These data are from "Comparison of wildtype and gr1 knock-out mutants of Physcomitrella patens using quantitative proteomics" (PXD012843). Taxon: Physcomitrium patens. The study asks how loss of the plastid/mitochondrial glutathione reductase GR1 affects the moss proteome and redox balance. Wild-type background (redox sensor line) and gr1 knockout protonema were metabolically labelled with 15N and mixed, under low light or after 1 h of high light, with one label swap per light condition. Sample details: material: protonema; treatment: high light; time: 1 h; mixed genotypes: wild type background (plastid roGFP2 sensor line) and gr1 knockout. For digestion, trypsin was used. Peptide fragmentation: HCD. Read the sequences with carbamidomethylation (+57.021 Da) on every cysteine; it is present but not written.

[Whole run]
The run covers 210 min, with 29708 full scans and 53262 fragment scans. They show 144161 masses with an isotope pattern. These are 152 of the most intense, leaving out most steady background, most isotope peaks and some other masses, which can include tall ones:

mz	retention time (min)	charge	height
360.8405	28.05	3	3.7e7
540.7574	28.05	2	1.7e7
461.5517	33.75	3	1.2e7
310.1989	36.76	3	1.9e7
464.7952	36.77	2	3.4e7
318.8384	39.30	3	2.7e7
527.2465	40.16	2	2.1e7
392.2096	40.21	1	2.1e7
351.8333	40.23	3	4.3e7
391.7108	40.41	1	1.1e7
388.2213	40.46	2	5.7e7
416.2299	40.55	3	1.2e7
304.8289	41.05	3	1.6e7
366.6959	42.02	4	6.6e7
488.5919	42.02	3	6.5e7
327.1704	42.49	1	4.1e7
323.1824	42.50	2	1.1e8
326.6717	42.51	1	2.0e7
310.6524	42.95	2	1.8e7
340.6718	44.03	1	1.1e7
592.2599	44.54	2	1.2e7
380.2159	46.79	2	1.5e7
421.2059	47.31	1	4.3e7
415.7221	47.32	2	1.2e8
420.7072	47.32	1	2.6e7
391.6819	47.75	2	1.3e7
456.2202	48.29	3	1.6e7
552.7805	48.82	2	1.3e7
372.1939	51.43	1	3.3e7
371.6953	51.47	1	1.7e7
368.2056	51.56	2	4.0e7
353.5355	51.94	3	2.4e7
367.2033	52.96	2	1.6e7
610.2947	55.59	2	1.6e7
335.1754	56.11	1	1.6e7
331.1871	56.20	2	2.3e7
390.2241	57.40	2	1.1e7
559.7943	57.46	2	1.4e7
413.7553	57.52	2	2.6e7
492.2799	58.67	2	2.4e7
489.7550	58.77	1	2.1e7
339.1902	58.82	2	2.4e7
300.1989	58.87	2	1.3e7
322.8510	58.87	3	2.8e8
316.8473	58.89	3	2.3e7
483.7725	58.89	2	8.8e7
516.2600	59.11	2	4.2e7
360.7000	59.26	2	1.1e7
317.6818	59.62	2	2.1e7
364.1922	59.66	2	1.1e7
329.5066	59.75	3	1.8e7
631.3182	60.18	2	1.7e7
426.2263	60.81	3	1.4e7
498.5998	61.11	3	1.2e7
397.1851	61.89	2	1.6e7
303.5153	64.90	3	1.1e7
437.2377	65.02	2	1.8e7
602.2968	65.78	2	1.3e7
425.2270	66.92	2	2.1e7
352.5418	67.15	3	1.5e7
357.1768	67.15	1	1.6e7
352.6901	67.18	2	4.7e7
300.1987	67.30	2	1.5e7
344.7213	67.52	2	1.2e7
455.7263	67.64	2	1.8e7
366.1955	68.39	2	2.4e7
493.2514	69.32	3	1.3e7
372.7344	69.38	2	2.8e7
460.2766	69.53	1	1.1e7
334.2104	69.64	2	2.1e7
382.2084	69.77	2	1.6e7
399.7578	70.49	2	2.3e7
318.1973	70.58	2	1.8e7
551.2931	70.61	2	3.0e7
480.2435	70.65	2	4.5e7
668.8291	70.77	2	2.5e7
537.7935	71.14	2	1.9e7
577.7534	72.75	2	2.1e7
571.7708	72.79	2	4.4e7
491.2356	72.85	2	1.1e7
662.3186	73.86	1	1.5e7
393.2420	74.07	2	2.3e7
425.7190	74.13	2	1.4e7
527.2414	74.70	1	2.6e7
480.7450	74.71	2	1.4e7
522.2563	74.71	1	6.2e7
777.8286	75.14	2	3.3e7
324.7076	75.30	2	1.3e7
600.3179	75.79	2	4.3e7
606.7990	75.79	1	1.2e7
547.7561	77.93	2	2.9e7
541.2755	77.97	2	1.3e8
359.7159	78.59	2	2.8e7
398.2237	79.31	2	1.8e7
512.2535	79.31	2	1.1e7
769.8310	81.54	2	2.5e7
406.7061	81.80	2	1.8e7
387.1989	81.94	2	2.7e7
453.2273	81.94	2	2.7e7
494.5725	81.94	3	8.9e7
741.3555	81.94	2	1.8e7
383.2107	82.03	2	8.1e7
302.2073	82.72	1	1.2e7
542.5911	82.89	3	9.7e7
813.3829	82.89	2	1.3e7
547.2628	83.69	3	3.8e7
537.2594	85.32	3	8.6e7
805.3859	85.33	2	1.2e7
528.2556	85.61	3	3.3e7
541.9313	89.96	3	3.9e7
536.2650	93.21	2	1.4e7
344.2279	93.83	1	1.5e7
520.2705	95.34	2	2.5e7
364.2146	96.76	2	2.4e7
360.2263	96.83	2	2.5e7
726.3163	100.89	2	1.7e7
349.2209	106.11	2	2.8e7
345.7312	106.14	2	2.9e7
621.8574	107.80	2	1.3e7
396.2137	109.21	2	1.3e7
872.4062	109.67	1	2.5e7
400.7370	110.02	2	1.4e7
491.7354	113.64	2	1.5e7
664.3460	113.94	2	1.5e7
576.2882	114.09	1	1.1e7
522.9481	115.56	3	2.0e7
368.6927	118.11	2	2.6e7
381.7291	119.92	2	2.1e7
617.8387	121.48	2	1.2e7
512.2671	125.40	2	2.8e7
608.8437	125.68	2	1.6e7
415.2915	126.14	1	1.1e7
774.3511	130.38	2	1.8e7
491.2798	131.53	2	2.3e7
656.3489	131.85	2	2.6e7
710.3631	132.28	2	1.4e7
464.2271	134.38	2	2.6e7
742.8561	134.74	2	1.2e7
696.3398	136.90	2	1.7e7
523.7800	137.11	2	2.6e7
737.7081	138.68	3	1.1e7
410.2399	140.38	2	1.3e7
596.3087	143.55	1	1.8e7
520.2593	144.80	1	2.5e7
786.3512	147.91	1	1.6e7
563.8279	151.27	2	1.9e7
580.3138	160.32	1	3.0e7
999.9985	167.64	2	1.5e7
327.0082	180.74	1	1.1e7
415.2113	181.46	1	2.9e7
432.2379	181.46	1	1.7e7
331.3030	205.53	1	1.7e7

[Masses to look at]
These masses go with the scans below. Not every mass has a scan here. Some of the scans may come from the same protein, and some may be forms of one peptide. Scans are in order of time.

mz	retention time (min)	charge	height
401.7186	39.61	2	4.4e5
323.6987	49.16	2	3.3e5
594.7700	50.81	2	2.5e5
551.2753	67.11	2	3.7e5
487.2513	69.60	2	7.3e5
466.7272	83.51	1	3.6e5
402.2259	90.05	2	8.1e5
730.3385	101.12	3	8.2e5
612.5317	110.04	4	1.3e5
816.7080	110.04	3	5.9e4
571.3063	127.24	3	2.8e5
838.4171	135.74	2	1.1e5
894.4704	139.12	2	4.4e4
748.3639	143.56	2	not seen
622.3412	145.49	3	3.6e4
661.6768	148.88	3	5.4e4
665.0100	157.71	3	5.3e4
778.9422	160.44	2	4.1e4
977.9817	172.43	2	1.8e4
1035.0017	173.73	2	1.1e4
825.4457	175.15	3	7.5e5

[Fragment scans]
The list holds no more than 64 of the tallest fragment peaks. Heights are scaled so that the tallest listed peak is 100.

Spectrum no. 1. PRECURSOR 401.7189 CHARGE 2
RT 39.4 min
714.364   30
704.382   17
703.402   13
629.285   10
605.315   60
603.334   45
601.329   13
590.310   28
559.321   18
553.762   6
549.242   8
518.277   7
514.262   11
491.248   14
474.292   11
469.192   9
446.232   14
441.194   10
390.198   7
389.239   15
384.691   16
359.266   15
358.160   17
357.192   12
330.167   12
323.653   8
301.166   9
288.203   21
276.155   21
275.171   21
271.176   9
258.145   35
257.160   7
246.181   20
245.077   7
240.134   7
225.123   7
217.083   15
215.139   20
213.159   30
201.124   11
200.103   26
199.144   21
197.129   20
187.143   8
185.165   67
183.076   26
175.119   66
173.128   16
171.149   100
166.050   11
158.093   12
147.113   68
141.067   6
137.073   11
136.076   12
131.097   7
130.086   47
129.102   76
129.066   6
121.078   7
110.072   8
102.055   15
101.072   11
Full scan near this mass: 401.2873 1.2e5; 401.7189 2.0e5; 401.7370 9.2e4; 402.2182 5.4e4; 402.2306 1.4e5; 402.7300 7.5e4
Assigned peaks:
| m/z | ion |
|---|---|
| 147.11 | y1 |
| 246.18 | y2 |
| 359.27 | y3 |
| 474.29 | y4 |
| 603.33 | y5 |
| 200.10 | b2 |
| 129.10 | y1-H2O |
| 130.09 | y1-NH3 |
| 714.36 | y6-NH3 |
| 357.19 | y6-H2O(2+) |
| 183.08 | b2-NH3 |
| 358.16 | internal EDL |
| 101.07 | immonium Q |
| 102.06 | immonium E |
Candidate: AQEDLVK (confidence 90%)

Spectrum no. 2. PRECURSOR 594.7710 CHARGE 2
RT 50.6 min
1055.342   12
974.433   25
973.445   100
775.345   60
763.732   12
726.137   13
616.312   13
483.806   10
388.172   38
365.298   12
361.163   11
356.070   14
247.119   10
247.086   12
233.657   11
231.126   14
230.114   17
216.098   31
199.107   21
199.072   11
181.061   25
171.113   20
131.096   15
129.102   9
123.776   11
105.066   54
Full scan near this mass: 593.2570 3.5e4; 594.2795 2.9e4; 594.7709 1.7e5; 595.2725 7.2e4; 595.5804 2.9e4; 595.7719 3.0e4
Assigned peaks:
| m/z | ion |
|---|---|
| 775.35 | y6 |
| 388.17 | y6(2+) |
| 973.45 | y8 |
| 216.10 | b2 |
| 199.07 | b2-NH3 |
| 171.11 | internal PT-CO |
| 199.11 | internal PT |
Candidate: SQPTPQDEMR (confidence 45%)

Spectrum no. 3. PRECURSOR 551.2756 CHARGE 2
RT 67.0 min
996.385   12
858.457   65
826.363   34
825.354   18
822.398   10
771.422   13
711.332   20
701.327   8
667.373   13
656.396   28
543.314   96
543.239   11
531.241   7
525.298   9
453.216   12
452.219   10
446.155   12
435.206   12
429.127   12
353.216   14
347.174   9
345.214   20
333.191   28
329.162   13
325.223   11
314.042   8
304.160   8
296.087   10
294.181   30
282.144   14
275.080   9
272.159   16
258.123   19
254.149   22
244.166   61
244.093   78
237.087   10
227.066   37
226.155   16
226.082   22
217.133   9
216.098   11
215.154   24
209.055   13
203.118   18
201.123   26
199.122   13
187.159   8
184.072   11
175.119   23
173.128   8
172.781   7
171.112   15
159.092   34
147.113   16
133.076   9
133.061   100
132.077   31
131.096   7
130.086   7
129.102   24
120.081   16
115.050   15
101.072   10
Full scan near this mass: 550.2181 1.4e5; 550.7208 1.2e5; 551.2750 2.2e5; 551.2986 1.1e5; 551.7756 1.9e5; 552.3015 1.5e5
Assigned peaks:
| m/z | ion |
|---|---|
| 147.11 | y1 |
| 244.17 | y2 |
| 345.21 | y3 |
| 543.31 | y5 |
| 272.16 | y5(2+) |
| 656.40 | y6 |
| 771.42 | y7 |
| 858.46 | y8 |
| 244.09 | b2 |
| 446.16 | b4 |
| 129.10 | y1-H2O |
| 130.09 | y1-NH3 |
| 226.16 | y2-H2O |
| 525.30 | y5-H2O |
| 226.08 | b2-H2O |
| 227.07 | b2-NH3 |
| 429.13 | b4-NH3 |
| 216.10 | a2 |
| 101.07 | immonium Q |
Candidate: DQSDIPTTPK (confidence 99%)

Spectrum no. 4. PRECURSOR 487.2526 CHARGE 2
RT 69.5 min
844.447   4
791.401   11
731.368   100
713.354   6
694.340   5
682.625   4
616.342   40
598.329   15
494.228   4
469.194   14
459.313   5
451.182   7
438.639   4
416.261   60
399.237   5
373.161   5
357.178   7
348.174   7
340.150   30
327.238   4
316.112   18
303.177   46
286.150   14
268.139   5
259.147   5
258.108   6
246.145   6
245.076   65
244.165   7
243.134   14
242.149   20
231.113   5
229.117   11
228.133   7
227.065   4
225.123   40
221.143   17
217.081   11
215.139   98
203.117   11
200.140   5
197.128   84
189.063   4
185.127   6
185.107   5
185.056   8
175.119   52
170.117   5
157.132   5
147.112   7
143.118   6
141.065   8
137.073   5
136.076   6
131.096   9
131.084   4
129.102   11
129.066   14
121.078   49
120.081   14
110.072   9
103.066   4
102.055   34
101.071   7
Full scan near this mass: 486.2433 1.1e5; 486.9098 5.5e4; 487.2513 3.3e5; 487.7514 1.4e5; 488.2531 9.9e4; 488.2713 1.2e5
Assigned peaks:
| m/z | ion |
|---|---|
| 175.12 | y1 |
| 303.18 | y2 |
| 416.26 | y3 |
| 616.34 | y5 |
| 731.37 | y6 |
| 844.45 | y7 |
| 243.13 | b2 |
| 286.15 | y2-NH3 |
| 399.24 | y3-NH3 |
| 598.33 | y5-H2O |
| 713.35 | y6-H2O |
| 357.18 | y6-H2O(2+) |
| 225.12 | b2-H2O |
| 340.15 | b3-H2O |
| 469.19 | b4-H2O |
| 102.06 | a1 |
| 215.14 | a2 |
| 157.13 | internal AL-CO |
| 185.13 | internal AL |
| 217.08 | internal DE-CO |
| 227.07 | internal DE-H2O |
| 229.12 | internal LD |
| 242.15 | internal LQ |
| 245.08 | internal DE |
| 316.11 | internal DEA |
| 101.07 | immonium Q |
Candidate: ELDEALQR (confidence 99%)

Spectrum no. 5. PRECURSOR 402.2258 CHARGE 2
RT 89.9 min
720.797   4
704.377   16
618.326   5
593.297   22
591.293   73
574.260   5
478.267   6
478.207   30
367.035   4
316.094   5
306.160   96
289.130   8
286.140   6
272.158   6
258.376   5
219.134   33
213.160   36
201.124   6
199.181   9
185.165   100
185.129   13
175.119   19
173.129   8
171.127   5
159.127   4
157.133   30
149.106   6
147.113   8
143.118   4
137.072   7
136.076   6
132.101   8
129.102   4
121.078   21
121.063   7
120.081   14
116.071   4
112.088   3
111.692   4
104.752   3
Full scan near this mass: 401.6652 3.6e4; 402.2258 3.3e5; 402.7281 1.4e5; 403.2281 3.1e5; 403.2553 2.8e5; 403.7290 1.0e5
Assigned peaks:
| m/z | ion |
|---|---|
| 175.12 | y1 |
| 306.16 | y2 |
| 478.21 | y4 |
| 591.29 | y5 |
| 704.38 | y6 |
| 213.16 | b2 |
| 289.13 | y2-NH3 |
| 574.26 | y5-NH3 |
| 185.17 | a2 |
| 286.14 | internal LGD |
| 112.09 | immonium R-NH3 |
Candidate: VLLGDMR (confidence 99%)

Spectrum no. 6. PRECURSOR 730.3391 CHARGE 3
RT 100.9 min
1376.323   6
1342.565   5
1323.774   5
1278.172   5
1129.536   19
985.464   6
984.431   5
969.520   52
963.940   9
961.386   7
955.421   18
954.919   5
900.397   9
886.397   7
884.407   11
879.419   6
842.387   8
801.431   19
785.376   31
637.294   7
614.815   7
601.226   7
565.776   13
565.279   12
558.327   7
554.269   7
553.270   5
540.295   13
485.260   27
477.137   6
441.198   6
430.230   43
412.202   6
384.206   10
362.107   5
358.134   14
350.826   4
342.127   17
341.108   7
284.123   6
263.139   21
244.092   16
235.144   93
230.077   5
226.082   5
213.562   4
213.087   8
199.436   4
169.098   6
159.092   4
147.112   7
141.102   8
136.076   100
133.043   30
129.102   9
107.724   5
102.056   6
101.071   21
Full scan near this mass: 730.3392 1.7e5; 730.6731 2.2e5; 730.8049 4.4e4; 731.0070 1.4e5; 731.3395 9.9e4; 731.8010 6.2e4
Assigned peaks:
| m/z | ion |
|---|---|
| 147.11 | y1 |
| 430.23 | y4 |
| 558.33 | y5 |
| 801.43 | y7 |
| 969.52 | y9 |
| 485.26 | y9(2+) |
| 1129.54 | y10 |
| 565.28 | y10(2+) |
| 614.82 | y11(2+) |
| 785.38 | y14(2+) |
| 842.39 | y15(2+) |
| 963.94 | y17(2+) |
| 263.14 | b2 |
| 961.39 | b8 |
| 129.10 | y1-H2O |
| 954.92 | y17-H2O(2+) |
| 955.42 | y17-NH3(2+) |
| 235.14 | a2 |
| 141.10 | internal PA-CO |
| 169.10 | internal PA |
| 213.09 | internal PD |
| 230.08 | internal DN |
| 244.09 | internal QD |
| 284.12 | internal PGE |
| 358.13 | internal QDN |
| 412.20 | internal PAGW |
| 441.20 | internal PDEV |
| 540.30 | internal PAGWK |
| 601.23 | internal PDEVC |
| 101.07 | immonium Q |
| 102.06 | immonium E |
| 133.04 | immonium C(cam) |
| 136.08 | immonium Y |
| 159.09 | immonium W |
| 565.78 | y10(2+) 13C |
Candidate: YVQDNPDEVCPAGWKPGEK (confidence 99%)

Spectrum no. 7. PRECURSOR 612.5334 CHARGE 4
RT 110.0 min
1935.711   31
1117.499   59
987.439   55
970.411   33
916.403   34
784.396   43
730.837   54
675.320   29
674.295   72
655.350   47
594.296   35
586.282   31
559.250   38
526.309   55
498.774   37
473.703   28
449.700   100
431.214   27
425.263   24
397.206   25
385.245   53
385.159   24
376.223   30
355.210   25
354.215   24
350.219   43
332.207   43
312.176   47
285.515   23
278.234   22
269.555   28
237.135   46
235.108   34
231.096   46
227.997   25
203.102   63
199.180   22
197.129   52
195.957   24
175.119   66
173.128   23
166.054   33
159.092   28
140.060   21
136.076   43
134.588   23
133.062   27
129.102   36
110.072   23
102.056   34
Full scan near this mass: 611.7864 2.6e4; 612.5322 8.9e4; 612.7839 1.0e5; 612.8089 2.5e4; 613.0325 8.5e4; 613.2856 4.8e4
Assigned peaks:
| m/z | ion |
|---|---|
| 175.12 | y1 |
| 312.18 | y2 |
| 425.26 | y3 |
| 526.31 | y4 |
| 655.35 | y5 |
| 784.40 | y6 |
| 1117.50 | y9 |
| 559.25 | y9(2+) |
| 674.30 | y11(2+) |
| 730.84 | y12(2+) |
| 586.28 | b6 |
| 916.40 | b9 |
| 987.44 | b10 |
| 397.21 | b4-NH3 |
| 449.70 | b9-H2O(2+) |
| 970.41 | b10-NH3 |
| 203.10 | internal TE-CO |
| 231.10 | internal TE |
| 431.21 | internal LTES |
| 102.06 | immonium E |
| 110.07 | immonium H |
Candidate: KGDIGDENSALTESDMEETLHR (confidence 99%)

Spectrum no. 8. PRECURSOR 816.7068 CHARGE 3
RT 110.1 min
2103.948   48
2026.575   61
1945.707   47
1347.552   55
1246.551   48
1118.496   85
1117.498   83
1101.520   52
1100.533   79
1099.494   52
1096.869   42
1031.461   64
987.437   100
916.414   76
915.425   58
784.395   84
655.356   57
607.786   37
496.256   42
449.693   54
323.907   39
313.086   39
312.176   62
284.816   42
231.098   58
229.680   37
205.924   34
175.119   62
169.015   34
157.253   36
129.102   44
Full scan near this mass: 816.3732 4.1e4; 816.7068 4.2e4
Assigned peaks:
| m/z | ion |
|---|---|
| 175.12 | y1 |
| 312.18 | y2 |
| 655.36 | y5 |
| 784.40 | y6 |
| 915.43 | y7 |
| 1117.50 | y9 |
| 1246.55 | y10 |
| 916.41 | b9 |
| 987.44 | b10 |
| 1100.53 | b11 |
| 1099.49 | y9-H2O |
| 449.69 | b9-H2O(2+) |
| 231.10 | internal TE |
| 1118.50 | y9 13C |
Candidate: KGDIGDENSALTESDMEETLHR as its M+1 isotope (confidence 90%)

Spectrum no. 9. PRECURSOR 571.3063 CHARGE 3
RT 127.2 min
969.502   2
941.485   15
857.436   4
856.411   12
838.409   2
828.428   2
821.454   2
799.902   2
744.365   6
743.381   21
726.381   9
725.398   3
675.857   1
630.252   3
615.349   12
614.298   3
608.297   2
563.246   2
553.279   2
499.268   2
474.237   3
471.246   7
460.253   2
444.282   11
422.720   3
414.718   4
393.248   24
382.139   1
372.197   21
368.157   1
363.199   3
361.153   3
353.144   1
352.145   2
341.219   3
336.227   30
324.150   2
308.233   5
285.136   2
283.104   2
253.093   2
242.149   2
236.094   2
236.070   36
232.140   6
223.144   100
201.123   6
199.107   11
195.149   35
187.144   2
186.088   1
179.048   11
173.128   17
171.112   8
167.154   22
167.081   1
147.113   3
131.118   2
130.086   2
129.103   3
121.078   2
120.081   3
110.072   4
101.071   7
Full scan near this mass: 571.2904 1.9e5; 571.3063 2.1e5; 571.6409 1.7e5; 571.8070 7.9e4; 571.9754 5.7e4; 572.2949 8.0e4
Assigned peaks:
| m/z | ion |
|---|---|
| 147.11 | y1 |
| 444.28 | y4 |
| 615.35 | y6 |
| 675.86 | y12(2+) |
| 799.90 | y14(2+) |
| 499.27 | b4 |
| 614.30 | b5 |
| 856.41 | b7 |
| 969.50 | b8 |
| 129.10 | y1-H2O |
| 130.09 | y1-NH3 |
| 725.40 | y7-H2O |
| 726.38 | y7-NH3 |
| 363.20 | y7-H2O(2+) |
| 838.41 | b7-H2O |
| 187.14 | a2 |
| 828.43 | a7 |
| 101.07 | immonium Q |
| 110.07 | immonium H |
| 120.08 | immonium F |
Candidate: ITFHDEILQGNPSLK (confidence 90%)

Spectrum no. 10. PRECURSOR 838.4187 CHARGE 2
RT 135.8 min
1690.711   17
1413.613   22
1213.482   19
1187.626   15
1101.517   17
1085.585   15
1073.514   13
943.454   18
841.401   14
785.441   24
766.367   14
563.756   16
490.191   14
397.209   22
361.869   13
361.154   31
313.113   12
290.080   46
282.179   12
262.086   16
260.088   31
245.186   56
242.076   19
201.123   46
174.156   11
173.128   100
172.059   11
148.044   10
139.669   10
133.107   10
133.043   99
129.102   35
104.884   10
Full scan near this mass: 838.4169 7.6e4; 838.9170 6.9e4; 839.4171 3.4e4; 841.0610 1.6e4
Assigned peaks:
| m/z | ion |
|---|---|
| 245.19 | y2 |
| 785.44 | y8 |
| 1085.59 | y11 |
| 201.12 | b2 |
| 361.15 | b3 |
| 490.19 | b4 |
| 1101.52 | b10 |
| 173.13 | a2 |
| 242.08 | internal DGS-H2O |
| 260.09 | internal DGS |
| 282.18 | internal PIA |
| 397.21 | internal PIAD |
| 133.04 | immonium C(cam) |
Candidate: SLCETGDKPIADGSLL (confidence 90%)

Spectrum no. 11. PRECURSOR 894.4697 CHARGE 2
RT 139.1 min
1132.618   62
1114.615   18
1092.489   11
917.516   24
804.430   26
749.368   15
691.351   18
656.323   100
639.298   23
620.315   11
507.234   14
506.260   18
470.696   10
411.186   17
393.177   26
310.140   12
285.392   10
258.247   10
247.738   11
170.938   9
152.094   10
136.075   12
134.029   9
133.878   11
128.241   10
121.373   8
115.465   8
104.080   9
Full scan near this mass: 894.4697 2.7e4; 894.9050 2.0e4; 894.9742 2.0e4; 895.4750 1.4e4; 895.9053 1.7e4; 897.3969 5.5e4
Assigned peaks:
| m/z | ion |
|---|---|
| 656.32 | y6 |
| 507.23 | b6 |
| 620.32 | b7 |
| 691.35 | b8 |
| 804.43 | b9 |
| 917.52 | b10 |
| 1132.62 | b12 |
| 639.30 | y6-NH3 |
| 1114.62 | b12-H2O |
| 310.14 | internal PPD |
| 411.19 | internal PPDT |
Candidate: GGGPTHLAILSQPPDTIN (confidence 90%)

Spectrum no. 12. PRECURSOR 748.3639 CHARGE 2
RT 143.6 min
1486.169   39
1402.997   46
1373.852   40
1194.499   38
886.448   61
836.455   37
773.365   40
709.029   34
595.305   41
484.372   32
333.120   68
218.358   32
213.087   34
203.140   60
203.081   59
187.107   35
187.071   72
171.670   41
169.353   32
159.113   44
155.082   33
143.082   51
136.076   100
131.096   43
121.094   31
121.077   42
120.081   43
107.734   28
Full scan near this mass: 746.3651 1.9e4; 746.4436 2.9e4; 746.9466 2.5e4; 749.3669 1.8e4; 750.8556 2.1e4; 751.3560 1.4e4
Assigned peaks:
| m/z | ion |
|---|---|
| 203.14 | y2 |
| 187.11 | b2 |
| 773.37 | b7 |
| 886.45 | b8 |
| 159.11 | a2 |
| 136.08 | immonium Y |
Candidate: VSDDDKLIEYDAL (confidence 90%)

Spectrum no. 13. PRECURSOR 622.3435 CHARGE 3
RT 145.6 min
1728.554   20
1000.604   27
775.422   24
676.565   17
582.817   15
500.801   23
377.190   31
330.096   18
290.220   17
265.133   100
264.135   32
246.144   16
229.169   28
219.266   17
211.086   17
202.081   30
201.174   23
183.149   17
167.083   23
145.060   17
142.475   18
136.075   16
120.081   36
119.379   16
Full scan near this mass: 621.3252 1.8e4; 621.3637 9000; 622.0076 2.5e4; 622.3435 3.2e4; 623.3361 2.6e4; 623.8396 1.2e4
Assigned peaks:
| m/z | ion |
|---|---|
| 1000.60 | y9 |
| 500.80 | y9(2+) |
| 775.42 | y14(2+) |
| 145.06 | b2 |
| 202.08 | b3 |
| 136.08 | immonium Y |
Candidate: SGGLGELSYPIVSDITKK as its M+1 isotope (confidence 60%)

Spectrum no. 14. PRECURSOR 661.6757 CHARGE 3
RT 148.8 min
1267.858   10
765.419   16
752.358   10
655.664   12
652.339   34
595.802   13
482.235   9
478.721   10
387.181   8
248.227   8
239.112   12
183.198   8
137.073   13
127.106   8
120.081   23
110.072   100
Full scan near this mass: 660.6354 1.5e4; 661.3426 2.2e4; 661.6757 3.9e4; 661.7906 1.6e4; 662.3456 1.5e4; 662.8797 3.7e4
Assigned peaks:
| m/z | ion |
|---|---|
| 482.24 | y4 |
| 652.34 | y6 |
| 765.42 | y7 |
| 239.11 | b2 |
| 752.36 | b7 |
| 655.66 | p-NH3(3+) |
| 110.07 | immonium H |
Candidate: HTDVIDAITNHLGIGSYR as its M+1 isotope (confidence 90%)

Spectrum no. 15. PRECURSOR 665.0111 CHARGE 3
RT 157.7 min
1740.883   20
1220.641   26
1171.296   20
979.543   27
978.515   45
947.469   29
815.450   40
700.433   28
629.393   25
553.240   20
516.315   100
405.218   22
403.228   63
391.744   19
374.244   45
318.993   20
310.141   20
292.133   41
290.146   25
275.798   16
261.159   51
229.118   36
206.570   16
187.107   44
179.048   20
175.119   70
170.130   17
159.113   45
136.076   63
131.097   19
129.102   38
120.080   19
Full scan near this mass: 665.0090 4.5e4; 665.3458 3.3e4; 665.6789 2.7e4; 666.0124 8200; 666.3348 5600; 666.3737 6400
Assigned peaks:
| m/z | ion |
|---|---|
| 175.12 | y1 |
| 290.15 | y2 |
| 403.23 | y3 |
| 516.32 | y4 |
| 629.39 | y5 |
| 700.43 | y6 |
| 815.45 | y7 |
| 978.52 | y8 |
| 1220.64 | y10 |
| 947.47 | y16(2+) |
| 187.11 | b2 |
| 159.11 | a2 |
| 229.12 | internal LD |
| 136.08 | immonium Y |
Candidate: VSDDDKLIEYDALLLDR (confidence 99%)

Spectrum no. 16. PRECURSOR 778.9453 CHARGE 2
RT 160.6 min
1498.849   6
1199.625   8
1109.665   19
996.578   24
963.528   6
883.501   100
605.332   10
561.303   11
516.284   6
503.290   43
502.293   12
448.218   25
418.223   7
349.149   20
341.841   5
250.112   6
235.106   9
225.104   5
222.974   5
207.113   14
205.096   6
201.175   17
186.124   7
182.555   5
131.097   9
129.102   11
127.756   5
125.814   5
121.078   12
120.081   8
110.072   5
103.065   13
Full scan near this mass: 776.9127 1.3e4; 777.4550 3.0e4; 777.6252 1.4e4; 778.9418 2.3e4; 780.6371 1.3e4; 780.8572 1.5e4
Assigned peaks:
| m/z | ion |
|---|---|
| 883.50 | y8 |
| 996.58 | y9 |
| 1109.67 | y10 |
| 235.11 | b2 |
| 349.15 | b3 |
| 448.22 | b4 |
| 561.30 | b5 |
| 207.11 | a2 |
| 120.08 | immonium F |
Candidate: SFNVLIPEQGIALR (confidence 90%)

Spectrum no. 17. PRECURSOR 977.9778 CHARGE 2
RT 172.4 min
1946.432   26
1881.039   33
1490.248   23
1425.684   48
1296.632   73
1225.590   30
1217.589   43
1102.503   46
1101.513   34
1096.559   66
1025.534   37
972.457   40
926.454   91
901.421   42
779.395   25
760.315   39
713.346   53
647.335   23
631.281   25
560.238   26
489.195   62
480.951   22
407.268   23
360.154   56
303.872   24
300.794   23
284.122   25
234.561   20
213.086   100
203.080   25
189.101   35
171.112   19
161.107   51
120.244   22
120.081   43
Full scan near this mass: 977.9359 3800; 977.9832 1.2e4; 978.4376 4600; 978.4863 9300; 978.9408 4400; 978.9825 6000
Assigned peaks:
| m/z | ion |
|---|---|
| 407.27 | y3 |
| 779.40 | y6 |
| 926.45 | y7 |
| 1025.53 | y8 |
| 1096.56 | y9 |
| 1225.59 | y10 |
| 1296.63 | y11 |
| 1425.68 | y12 |
| 713.35 | y12(2+) |
| 171.11 | b2 |
| 647.34 | y5-NH3 |
| 284.12 | internal APD |
| 360.15 | internal PDF |
| 489.20 | internal PDFE |
| 120.08 | immonium F |
Candidate: VAPDFEAEAVFDQEFIK (confidence 99%)

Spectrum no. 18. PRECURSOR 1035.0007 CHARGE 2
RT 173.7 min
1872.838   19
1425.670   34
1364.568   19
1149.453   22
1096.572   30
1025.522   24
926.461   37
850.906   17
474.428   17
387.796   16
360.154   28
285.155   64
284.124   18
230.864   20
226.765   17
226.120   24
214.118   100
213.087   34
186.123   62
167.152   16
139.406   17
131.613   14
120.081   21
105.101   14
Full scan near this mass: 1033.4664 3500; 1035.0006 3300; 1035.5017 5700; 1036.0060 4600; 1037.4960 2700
Compared with scan 17, this peptide measures about 114.05 Da heavier. Recurring here: that scan's y7, y8, y9 and y12. Shifted by that mass: that scan's b2 to 285.16 (b3 here).
Assigned peaks:
| m/z | ion |
|---|---|
| 926.46 | y7 |
| 1025.52 | y8 |
| 1096.57 | y9 |
| 1425.67 | y12 |
| 214.12 | b2 |
| 285.16 | b3 |
| 186.12 | a2 |
| 213.09 | internal PD |
| 284.12 | internal APD |
| 360.15 | internal PDF |
| 120.08 | immonium F |
Candidate: NVAPDFEAEAVFDQEFIK (confidence 90%)

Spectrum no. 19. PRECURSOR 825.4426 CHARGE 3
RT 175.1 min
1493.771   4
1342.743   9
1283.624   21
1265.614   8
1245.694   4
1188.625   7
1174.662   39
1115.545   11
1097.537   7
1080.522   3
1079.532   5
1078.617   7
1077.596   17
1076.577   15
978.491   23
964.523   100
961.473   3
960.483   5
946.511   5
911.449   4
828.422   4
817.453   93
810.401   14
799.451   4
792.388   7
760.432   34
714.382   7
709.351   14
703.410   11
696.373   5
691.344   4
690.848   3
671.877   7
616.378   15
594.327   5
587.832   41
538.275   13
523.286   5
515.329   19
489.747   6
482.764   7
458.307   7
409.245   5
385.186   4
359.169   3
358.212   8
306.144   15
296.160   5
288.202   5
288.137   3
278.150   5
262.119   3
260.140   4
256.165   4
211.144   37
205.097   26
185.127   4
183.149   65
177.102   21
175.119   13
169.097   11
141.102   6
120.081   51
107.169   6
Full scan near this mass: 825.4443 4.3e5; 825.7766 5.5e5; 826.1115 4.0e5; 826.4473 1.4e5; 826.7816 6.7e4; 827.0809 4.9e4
Assigned peaks: none
Candidate: unidentified

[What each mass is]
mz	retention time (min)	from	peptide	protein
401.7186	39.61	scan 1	AQEDLVK	phosphoenolpyruvate carboxylase (A9SIV3)
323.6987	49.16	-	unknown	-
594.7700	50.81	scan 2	SQPTPQDEMR (only a guess)	phosphoenolpyruvate carboxylase (A9SIV3), if the peptide is right
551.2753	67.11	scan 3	DQSDIPTTPK	phosphoenolpyruvate carboxylase (A9SIV3)
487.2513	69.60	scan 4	ELDEALQR	phosphoenolpyruvate carboxylase (A9SIV3)
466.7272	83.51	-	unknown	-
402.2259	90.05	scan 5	VLLGDMR	phosphoenolpyruvate carboxylase (A9SIV3)
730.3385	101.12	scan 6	YVQDNPDEVCPAGWKPGEK	thioredoxin-dependent peroxiredoxin (A0A2K1L8Z5)
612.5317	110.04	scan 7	KGDIGDENSALTESDMEETLHR	phosphoenolpyruvate carboxylase (A9SIV3)
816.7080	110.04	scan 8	KGDIGDENSALTESDMEETLHR as its M+1 isotope	phosphoenolpyruvate carboxylase (A9SIV3)
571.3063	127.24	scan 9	ITFHDEILQGNPSLK	phosphoenolpyruvate carboxylase (A9SIV3)
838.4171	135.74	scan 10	SLCETGDKPIADGSLL	phosphoenolpyruvate carboxylase (A9SIV3)
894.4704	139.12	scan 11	GGGPTHLAILSQPPDTIN	phosphoenolpyruvate carboxylase (A9SIV3)
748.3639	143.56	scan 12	VSDDDKLIEYDAL	phosphoenolpyruvate carboxylase (A9SIV3)
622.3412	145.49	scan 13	SGGLGELSYPIVSDITKK as its M+1 isotope (uncertain)	thioredoxin-dependent peroxiredoxin (A0A2K1L8Z5), if the peptide is right
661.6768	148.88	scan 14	HTDVIDAITNHLGIGSYR as its M+1 isotope	phosphoenolpyruvate carboxylase (A9SIV3)
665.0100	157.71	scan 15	VSDDDKLIEYDALLLDR	phosphoenolpyruvate carboxylase (A9SIV3)
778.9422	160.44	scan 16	SFNVLIPEQGIALR	a variant or close relative of thioredoxin-dependent peroxiredoxin (A0A2K1L8Z5)
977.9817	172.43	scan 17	VAPDFEAEAVFDQEFIK	thioredoxin-dependent peroxiredoxin (A0A2K1L8Z5)
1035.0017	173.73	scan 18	NVAPDFEAEAVFDQEFIK	thioredoxin-dependent peroxiredoxin (A0A2K1L8Z5)
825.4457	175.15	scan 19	unknown	-

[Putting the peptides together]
- Scans 1, 3, 4, 5, 7, 8, 9, 10, 11, 12, 14 and 15: 11 peptides of phosphoenolpyruvate carboxylase (LOC112292080, A9SIV3). These scans cover residues 21-37, 124-145, 208-215, 368-374, 417-432, 457-474, 615-621, 643-660, 869-883 and 923-932 of its 969 residues. Scan 2 may belong here too.
- Scans 6, 16, 17 and 18: 4 peptides of thioredoxin-dependent peroxiredoxin (PHYPA_000930, A0A2K1L8Z5) or of its close relatives. Scan 13 may belong here too.